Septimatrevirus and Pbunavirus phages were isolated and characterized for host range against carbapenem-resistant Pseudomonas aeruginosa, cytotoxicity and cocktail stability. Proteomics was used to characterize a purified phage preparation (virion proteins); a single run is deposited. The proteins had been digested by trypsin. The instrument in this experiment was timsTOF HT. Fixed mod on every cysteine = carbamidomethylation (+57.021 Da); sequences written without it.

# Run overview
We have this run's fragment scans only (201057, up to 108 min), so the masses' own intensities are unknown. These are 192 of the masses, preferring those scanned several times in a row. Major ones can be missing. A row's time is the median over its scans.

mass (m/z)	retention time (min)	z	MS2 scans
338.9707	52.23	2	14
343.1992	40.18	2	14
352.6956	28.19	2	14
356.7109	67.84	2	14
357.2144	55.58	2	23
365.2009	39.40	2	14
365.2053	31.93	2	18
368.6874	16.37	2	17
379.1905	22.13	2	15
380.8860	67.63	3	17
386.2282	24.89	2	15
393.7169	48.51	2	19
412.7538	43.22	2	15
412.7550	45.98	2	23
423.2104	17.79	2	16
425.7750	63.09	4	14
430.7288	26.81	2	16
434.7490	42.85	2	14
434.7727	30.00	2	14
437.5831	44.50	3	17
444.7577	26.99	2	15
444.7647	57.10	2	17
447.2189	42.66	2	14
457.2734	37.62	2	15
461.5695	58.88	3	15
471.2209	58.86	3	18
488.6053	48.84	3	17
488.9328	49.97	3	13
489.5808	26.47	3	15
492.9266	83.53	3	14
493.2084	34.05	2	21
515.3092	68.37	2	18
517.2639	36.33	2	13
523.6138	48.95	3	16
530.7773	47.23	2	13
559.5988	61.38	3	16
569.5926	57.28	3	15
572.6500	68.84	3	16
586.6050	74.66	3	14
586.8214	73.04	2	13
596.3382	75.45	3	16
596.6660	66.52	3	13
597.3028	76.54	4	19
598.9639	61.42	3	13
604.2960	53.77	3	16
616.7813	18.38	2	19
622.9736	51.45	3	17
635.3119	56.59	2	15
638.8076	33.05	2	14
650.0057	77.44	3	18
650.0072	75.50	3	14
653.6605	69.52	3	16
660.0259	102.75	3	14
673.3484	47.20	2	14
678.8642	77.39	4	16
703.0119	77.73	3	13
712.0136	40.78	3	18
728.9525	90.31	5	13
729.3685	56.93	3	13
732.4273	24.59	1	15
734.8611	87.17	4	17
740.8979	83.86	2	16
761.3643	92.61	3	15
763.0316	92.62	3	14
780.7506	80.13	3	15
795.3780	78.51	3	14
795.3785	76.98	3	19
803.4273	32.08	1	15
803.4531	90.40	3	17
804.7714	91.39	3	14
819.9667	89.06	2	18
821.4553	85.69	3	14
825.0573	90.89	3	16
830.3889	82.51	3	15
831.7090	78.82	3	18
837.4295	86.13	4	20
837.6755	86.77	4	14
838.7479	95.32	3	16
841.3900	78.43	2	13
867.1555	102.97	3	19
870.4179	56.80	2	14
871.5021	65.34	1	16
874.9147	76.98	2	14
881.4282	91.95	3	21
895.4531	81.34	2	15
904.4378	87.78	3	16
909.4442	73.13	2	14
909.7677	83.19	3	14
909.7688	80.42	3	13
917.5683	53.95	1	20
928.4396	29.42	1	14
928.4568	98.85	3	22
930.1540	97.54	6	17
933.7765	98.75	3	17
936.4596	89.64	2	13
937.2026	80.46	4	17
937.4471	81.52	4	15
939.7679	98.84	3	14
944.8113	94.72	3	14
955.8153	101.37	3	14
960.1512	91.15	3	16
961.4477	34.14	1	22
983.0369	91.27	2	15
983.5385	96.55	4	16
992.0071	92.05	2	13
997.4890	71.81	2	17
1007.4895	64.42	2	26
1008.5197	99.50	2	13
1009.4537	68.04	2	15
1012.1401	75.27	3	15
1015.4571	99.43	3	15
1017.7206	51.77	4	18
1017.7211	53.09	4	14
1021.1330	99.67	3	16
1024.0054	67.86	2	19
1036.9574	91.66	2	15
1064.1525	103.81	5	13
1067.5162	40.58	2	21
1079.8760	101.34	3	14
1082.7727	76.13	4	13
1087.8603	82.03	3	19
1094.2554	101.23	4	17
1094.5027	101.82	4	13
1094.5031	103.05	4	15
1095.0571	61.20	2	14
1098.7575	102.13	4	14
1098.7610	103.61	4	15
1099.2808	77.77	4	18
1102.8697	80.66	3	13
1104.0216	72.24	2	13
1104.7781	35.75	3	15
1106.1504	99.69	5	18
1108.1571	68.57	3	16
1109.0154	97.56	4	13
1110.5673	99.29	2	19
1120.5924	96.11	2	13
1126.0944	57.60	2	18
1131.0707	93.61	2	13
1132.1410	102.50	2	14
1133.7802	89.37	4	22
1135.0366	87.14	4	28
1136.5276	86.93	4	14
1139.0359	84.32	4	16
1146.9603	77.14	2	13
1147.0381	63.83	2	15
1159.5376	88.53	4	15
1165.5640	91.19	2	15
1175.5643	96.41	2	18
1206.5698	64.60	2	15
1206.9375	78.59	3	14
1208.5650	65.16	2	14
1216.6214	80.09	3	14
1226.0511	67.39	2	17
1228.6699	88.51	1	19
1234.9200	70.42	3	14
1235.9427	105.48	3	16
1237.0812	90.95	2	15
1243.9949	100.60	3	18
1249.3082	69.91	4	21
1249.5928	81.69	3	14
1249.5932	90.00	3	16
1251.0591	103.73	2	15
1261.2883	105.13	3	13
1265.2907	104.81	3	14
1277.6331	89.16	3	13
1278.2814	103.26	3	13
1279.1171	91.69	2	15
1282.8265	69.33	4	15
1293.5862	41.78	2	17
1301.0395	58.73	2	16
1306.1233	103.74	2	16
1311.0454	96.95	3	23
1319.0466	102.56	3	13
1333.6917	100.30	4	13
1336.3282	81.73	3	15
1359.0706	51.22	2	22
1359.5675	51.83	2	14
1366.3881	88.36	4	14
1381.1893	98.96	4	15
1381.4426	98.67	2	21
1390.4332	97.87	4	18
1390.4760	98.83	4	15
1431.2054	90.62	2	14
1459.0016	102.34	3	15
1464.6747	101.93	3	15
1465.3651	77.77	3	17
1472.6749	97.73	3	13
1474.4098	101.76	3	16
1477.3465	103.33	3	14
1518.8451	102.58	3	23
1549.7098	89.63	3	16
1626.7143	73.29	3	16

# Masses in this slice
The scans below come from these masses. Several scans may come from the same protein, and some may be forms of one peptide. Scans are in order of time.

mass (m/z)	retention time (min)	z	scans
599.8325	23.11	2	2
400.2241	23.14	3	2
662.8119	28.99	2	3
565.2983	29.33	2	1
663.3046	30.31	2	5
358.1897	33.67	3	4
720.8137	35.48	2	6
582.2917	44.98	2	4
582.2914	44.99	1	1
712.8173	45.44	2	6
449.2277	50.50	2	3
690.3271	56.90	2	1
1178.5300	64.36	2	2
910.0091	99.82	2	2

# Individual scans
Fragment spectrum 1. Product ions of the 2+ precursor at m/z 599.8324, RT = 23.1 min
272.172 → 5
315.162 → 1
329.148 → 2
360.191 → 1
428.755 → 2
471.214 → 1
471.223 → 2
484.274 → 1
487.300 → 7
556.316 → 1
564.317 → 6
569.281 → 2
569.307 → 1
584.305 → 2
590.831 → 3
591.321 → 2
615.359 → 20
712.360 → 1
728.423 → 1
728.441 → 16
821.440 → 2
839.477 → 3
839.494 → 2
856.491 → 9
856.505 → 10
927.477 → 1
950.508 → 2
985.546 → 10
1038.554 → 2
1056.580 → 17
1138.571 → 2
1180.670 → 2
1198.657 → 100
Candidates, best first:
1) AAAEQLQSKPR (prob. 99%)
Identified fragments: [(272.172, "y2"), (487.300, "y4"), (615.359, "y5"), (728.441, "y6"), (856.505, "y7"), (428.755, "y7^2"), (985.546, "y8"), (1056.580, "y9"), (564.317, "y10^2"), (471.223, "b5"), (584.305, "b6"), (712.360, "b7"), (839.477, "y7-NH3"), (484.274, "y8-H2O^2"), (590.831, "parent-H2O^2"), (591.321, "parent-NH3^2"), (1198.657, "parent"), (329.148, "int(AEQ)")]

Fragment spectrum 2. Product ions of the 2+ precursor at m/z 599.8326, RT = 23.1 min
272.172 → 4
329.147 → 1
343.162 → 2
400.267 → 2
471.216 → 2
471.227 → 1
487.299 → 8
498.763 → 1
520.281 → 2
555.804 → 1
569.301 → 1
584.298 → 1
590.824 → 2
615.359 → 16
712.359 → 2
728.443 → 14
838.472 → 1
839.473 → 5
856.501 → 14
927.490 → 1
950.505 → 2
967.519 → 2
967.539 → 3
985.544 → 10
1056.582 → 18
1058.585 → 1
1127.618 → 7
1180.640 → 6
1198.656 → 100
Same precursor as scan 1 and at about the same time. Recurring here: scan 1's b7, y2, y4, y5, y6, y7, y8 and y9.
Candidates, best first:
1) AAAEQLQSKPR (prob. 99%)
Identified fragments: [(272.172, "y2"), (400.267, "y3"), (487.299, "y4"), (615.359, "y5"), (728.443, "y6"), (856.501, "y7"), (985.544, "y8"), (1056.582, "y9"), (1127.618, "y10"), (343.162, "b4"), (471.216, "b5"), (712.359, "b7"), (927.490, "b9"), (839.473, "y7-NH3"), (967.539, "y8-H2O"), (520.281, "y9-NH3^2"), (555.804, "y10-NH3^2"), (590.824, "parent-H2O^2"), (1198.656, "parent"), (329.147, "int(AEQ)")]

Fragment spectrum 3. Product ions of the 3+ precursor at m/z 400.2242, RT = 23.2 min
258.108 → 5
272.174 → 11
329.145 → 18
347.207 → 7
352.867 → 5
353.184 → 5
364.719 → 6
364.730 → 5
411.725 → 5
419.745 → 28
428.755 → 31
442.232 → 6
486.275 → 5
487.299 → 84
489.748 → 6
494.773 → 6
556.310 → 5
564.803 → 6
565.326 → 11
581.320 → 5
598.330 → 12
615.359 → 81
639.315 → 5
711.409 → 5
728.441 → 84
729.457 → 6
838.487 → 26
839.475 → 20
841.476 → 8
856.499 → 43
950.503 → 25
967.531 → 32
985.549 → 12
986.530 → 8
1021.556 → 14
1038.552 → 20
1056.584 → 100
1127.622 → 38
Same neutral mass as scan 2, in a different charge state and at about the same time. The peaks in common include that scan's y2, y4, y5, y6, y7, y8, y9 and y10.
Candidates, best first:
1) AAAEQLQSKPR (prob. 99%)
Identified fragments: [(272.174, "y2"), (487.299, "y4"), (615.359, "y5"), (728.441, "y6"), (364.719, "y6^2"), (856.499, "y7"), (428.755, "y7^2"), (985.549, "y8"), (1056.584, "y9"), (352.867, "y9^3"), (1127.622, "y10"), (598.330, "y5-NH3"), (711.409, "y6-NH3"), (838.487, "y7-H2O"), (839.475, "y7-NH3"), (419.745, "y7-H2O^2"), (967.531, "y8-H2O"), (258.108, "int(EQ)"), (329.145, "int(AEQ)"), (442.232, "int(AEQL)")]

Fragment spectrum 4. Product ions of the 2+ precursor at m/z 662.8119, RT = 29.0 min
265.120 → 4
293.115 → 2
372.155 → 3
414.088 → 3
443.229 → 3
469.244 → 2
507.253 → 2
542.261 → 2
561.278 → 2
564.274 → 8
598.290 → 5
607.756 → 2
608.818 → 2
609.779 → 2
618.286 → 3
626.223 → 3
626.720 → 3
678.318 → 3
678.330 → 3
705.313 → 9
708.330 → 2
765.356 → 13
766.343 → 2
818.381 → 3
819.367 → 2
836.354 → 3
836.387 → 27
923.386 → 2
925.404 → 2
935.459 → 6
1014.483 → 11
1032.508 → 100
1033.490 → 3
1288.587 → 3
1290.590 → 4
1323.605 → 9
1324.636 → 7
Candidates, best first:
1) EYPVASNGTSSGR (prob. 99%)
Identified fragments: [(507.253, "y5"), (564.274, "y6"), (678.318, "y7"), (765.356, "y8"), (836.387, "y9"), (935.459, "y10"), (1032.508, "y11"), (598.290, "y12^2"), (293.115, "b2"), (819.367, "y9-NH3"), (372.155, "b3-H2O"), (542.261, "b5-H2O"), (265.120, "a2"), (469.244, "int(PVASN)")]

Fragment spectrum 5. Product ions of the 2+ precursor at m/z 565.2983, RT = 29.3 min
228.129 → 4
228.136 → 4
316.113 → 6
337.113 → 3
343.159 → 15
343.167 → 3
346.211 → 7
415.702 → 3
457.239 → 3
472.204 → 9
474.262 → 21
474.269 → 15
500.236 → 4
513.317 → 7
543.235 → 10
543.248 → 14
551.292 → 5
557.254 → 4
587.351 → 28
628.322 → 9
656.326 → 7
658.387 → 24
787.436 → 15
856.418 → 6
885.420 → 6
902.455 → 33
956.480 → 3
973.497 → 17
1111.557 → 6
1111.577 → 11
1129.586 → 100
Candidates, best first:
1) AEAAEALADLR (prob. 90%)
Identified fragments: [(474.269, "y4"), (587.351, "y5"), (658.387, "y6"), (787.436, "y7"), (343.159, "b4"), (472.204, "b5"), (543.235, "b6"), (656.326, "b7"), (457.239, "y4-NH3"), (1129.586, "parent")]

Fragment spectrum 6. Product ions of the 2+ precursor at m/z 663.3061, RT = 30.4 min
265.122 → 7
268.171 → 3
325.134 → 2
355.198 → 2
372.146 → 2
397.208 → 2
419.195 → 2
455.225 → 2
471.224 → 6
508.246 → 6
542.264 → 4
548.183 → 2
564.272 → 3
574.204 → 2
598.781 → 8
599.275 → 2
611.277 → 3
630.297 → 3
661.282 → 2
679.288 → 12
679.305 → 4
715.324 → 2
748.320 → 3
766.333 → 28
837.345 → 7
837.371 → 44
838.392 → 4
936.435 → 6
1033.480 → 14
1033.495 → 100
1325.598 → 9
Against scan 4, the neutral mass is about 0.99 Da heavier. Shared peaks include that scan's y6. Moved by the same mass: that scan's y7 to 679.305, y8 to 766.333, y9 to 837.371, y10 to 936.435, y11 to 1033.495.
Candidates, best first:
1) EYPVASN[+0.9840]GTSSGR (prob. 90%)
Identified fragments: [(564.272, "y6"), (679.305, "y7"), (766.333, "y8"), (837.371, "y9"), (419.195, "y9^2"), (936.435, "y10"), (1033.495, "y11"), (598.781, "y12^2"), (661.282, "y7-H2O"), (748.320, "y8-H2O"), (508.246, "y11-H2O^2"), (471.224, "b4-H2O"), (542.264, "b5-H2O"), (265.122, "a2"), (1325.598, "parent"), (355.198, "int(PVAS)")]

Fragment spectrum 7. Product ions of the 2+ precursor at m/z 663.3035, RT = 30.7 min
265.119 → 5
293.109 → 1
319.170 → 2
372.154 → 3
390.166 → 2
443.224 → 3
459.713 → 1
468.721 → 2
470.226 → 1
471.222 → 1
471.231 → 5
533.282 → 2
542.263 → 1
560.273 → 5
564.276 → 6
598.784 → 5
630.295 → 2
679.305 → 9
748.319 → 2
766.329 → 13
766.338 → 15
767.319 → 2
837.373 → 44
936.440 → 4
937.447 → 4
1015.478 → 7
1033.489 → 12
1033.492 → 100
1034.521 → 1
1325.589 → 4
Same precursor as scan 6 and at about the same time. Recurring here: scan 6's y6, y7, y8, y9, y10, y11 and y12^2.
Candidates, best first:
1) EYPVASN[+0.9840]GTSSGR (prob. 99%)
Identified fragments: [(319.170, "y3"), (564.276, "y6"), (679.305, "y7"), (766.329, "y8"), (837.373, "y9"), (936.440, "y10"), (468.721, "y10^2"), (1033.492, "y11"), (598.784, "y12^2"), (293.109, "b2"), (390.166, "b3"), (560.273, "b5"), (748.319, "y8-H2O"), (459.713, "y10-H2O^2"), (1015.478, "y11-H2O"), (372.154, "b3-H2O"), (471.222, "b4-H2O"), (542.263, "b5-H2O"), (265.119, "a2"), (470.226, "int(PVASN[+0.9840])"), (937.447, "y10+i")]

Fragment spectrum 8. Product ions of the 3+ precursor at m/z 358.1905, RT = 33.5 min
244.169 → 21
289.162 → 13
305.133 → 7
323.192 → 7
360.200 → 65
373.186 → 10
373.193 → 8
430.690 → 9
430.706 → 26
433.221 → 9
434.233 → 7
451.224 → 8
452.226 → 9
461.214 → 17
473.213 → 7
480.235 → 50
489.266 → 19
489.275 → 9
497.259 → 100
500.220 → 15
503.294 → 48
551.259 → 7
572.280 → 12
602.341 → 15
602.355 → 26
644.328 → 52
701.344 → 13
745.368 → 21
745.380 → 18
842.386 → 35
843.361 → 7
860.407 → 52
Candidates, best first:
1) IVDTFHANR (prob. 99%)
Identified fragments: [(289.162, "y2"), (360.200, "y3"), (497.259, "y4"), (644.328, "y5"), (745.368, "y6"), (373.193, "y6^2"), (860.407, "y7"), (430.706, "y7^2"), (480.235, "y8^2"), (842.386, "y7-H2O"), (843.361, "y7-NH3")]

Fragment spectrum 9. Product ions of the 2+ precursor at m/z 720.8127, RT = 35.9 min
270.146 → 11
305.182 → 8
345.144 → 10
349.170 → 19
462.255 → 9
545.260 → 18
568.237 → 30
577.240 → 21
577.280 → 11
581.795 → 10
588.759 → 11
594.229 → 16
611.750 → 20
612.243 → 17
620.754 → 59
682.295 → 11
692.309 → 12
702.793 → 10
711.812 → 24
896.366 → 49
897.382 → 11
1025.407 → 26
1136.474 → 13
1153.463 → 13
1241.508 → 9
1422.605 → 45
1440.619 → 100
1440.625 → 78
Candidates, best first:
1) SLSQEGM[+15.9949]DDLDSK (prob. 99%)
Identified fragments: [(349.170, "y3"), (462.255, "y4"), (577.280, "y5"), (692.309, "y6"), (896.366, "y8"), (1025.407, "y9"), (1153.463, "y10"), (577.240, "y10^2"), (620.754, "y11^2"), (545.260, "b5"), (568.237, "y10-H2O^2"), (611.750, "y11-H2O^2"), (612.243, "y11-NH3^2"), (270.146, "b3-H2O"), (711.812, "parent-H2O^2"), (1440.619, "parent")]

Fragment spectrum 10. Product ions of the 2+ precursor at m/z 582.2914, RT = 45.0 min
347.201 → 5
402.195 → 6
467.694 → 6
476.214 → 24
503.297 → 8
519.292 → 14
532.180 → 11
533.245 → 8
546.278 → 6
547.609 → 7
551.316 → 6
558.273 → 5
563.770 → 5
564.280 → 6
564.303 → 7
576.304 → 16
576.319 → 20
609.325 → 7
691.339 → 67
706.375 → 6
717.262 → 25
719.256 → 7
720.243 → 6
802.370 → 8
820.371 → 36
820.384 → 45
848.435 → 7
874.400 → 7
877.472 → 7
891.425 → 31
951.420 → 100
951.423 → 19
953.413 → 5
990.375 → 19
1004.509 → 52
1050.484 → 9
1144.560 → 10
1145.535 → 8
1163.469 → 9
Candidates, best first:
1) LVMEN[+0.9840]GSGLSR (prob. 99%)
Identified fragments: [(519.292, "y5"), (576.304, "y6"), (691.339, "y7"), (820.384, "y8"), (951.420, "y9"), (476.214, "y9^2"), (1050.484, "y10"), (802.370, "y8-H2O"), (467.694, "y9-NH3^2")]

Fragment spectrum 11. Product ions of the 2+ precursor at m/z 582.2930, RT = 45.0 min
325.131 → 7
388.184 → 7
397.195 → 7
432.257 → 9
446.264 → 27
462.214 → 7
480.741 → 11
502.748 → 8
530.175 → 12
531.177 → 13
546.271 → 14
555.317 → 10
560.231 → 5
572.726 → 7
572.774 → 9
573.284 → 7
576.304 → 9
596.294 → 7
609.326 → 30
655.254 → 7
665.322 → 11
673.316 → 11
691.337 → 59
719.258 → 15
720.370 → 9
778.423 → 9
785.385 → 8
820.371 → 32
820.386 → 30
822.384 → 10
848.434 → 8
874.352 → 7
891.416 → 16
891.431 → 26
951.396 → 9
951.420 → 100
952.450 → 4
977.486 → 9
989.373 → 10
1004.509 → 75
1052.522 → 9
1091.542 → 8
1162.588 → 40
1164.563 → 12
The same precursor as scan 10 and at about the same time. Recurring here: that scan's y7, y8 and y9.
Candidates, best first:
1) LVMEN[+0.9840]GSGLSR (prob. 98%)
Identified fragments: [(432.257, "y4"), (691.337, "y7"), (820.386, "y8"), (951.420, "y9"), (573.284, "parent-H2O^2")]

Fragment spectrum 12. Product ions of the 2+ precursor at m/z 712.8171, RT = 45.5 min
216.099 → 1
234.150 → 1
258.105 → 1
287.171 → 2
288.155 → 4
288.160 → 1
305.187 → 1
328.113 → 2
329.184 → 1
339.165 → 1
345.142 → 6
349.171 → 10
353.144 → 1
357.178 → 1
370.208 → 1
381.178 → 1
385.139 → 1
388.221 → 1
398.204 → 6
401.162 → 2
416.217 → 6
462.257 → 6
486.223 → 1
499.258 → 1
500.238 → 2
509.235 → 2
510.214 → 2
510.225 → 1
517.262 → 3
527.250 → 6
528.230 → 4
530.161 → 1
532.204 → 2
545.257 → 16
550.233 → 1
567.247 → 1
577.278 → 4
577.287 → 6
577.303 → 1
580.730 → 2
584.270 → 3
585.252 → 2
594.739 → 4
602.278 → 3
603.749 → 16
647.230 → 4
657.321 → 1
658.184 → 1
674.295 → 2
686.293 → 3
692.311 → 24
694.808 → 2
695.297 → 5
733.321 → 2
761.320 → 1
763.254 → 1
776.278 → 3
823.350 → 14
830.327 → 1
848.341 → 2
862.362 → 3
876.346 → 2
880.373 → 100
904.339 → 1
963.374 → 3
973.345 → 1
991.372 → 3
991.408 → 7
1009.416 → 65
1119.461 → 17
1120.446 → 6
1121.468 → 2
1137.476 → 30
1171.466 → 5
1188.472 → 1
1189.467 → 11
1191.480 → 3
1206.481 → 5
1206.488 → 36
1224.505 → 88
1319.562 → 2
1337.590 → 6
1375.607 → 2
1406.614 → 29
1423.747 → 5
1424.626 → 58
Against scan 9, the neutral mass is about 15.99 Da lighter. Recurring here: scan 9's b5, y3, y4, y5 and y6. Shifted by that mass: scan 9's y8 to 880.373, y9 to 1009.416, y10 to 1137.476.
Candidates, best first:
1) SLSQEGMDDLDSK (prob. 99%)
Identified fragments: [(349.171, "y3"), (462.257, "y4"), (577.287, "y5"), (692.311, "y6"), (823.350, "y7"), (880.373, "y8"), (1009.416, "y9"), (1137.476, "y10"), (1224.505, "y11"), (1337.590, "y12"), (288.155, "b3"), (416.217, "b4"), (545.257, "b5"), (602.278, "b6"), (733.321, "b7"), (848.341, "b8"), (963.374, "b9"), (1191.480, "b11"), (674.295, "y6-H2O"), (862.362, "y8-H2O"), (991.408, "y9-H2O"), (1119.461, "y10-H2O"), (1120.446, "y10-NH3"), (1206.488, "y11-H2O"), (603.749, "y11-H2O^2"), (398.204, "b4-H2O"), (527.250, "b5-H2O"), (528.230, "b5-NH3"), (584.270, "b6-H2O"), (585.252, "b6-NH3"), (388.221, "a4"), (517.262, "a5"), (1424.626, "parent"), (216.099, "int(SQ)"), (329.184, "int(LSQ)"), (345.142, "int(SQE)")]

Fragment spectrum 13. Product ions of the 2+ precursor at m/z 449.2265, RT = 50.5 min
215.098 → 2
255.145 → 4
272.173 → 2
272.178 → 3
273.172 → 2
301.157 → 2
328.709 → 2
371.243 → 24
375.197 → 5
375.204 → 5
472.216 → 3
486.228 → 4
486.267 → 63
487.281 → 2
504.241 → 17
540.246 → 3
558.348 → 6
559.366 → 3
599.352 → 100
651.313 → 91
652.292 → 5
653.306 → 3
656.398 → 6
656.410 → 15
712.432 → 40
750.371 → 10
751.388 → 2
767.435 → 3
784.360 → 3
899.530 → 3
Candidates, best first:
1) FVFEAER (prob. 98%)
Identified fragments: [(375.197, "y3"), (504.241, "y4"), (651.313, "y5"), (750.371, "y6"), (486.228, "y4-H2O")]

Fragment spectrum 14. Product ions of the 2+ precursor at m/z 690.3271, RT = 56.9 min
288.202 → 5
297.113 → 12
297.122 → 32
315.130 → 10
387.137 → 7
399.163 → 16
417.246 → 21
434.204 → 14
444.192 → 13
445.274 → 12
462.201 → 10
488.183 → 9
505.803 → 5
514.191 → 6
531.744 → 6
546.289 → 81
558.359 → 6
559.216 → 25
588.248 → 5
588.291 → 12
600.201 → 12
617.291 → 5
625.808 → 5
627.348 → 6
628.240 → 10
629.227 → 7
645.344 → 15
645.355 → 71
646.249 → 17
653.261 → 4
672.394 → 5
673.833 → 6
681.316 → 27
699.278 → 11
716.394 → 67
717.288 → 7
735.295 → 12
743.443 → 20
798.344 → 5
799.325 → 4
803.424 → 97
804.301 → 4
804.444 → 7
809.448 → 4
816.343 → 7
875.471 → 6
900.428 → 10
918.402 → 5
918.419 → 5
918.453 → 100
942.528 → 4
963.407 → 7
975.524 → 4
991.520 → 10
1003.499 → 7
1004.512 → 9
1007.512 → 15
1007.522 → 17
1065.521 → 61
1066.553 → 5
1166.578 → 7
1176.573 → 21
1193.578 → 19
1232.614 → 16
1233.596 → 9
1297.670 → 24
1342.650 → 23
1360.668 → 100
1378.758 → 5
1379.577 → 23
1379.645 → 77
Candidates, best first: none found

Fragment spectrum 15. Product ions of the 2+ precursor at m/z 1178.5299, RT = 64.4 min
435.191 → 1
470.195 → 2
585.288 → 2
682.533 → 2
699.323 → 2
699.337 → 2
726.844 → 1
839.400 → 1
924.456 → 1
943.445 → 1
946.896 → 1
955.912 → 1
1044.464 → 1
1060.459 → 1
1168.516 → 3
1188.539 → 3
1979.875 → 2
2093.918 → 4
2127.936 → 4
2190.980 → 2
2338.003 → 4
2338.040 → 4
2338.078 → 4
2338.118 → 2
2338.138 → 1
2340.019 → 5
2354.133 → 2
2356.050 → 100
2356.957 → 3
Candidates, best first:
1) IDLENNPQEDPDHPGPPNNPF (prob. 90%)
Identified fragments: [(839.400, "y8"), (1188.539, "y11"), (2127.936, "y19"), (585.288, "b5"), (699.337, "b6"), (924.456, "b8"), (1168.516, "b10"), (1979.875, "b18"), (2093.918, "b19"), (2190.980, "b20"), (2356.050, "parent")]

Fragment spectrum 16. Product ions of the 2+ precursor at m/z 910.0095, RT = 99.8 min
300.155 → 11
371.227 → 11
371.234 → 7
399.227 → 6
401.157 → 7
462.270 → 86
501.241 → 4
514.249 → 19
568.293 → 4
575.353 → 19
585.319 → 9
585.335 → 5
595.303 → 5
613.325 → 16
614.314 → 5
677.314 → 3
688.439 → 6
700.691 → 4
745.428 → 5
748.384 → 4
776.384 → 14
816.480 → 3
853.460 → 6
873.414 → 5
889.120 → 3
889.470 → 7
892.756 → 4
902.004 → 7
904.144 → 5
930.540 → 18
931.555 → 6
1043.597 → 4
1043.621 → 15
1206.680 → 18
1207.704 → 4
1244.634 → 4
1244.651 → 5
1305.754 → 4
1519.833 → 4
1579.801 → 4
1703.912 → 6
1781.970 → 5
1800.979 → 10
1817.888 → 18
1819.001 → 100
Candidates, best first:
1) IEGVDVYLNQLLPFAK (prob. 99%)
Identified fragments: [(462.270, "y4"), (575.353, "y5"), (688.439, "y6"), (930.540, "y8"), (1043.621, "y9"), (1206.680, "y10"), (1305.754, "y11"), (1519.833, "y13"), (853.460, "y15^2"), (300.155, "b3"), (399.227, "b4"), (514.249, "b5"), (613.325, "b6"), (776.384, "b7"), (889.470, "b8"), (1244.651, "b11"), (595.303, "b6-H2O"), (371.227, "a4"), (748.384, "a7"), (1819.001, "parent")]

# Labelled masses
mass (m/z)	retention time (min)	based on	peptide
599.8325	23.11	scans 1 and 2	AAAEQLQSKPR
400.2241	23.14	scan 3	AAAEQLQSKPR
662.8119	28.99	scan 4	EYPVASNGTSSGR
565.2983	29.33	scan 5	AEAAEALADLR
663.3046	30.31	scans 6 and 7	EYPVASN[+0.9840]GTSSGR
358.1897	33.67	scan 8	IVDTFHANR
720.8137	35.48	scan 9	SLSQEGM[+15.9949]DDLDSK
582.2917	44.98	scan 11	LVMEN[+0.9840]GSGLSR
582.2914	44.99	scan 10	LVMEN[+0.9840]GSGLSR
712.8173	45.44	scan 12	SLSQEGMDDLDSK
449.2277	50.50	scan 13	FVFEAER
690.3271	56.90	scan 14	no label
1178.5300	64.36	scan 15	IDLENNPQEDPDHPGPPNNPF
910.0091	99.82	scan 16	IEGVDVYLNQLLPFAK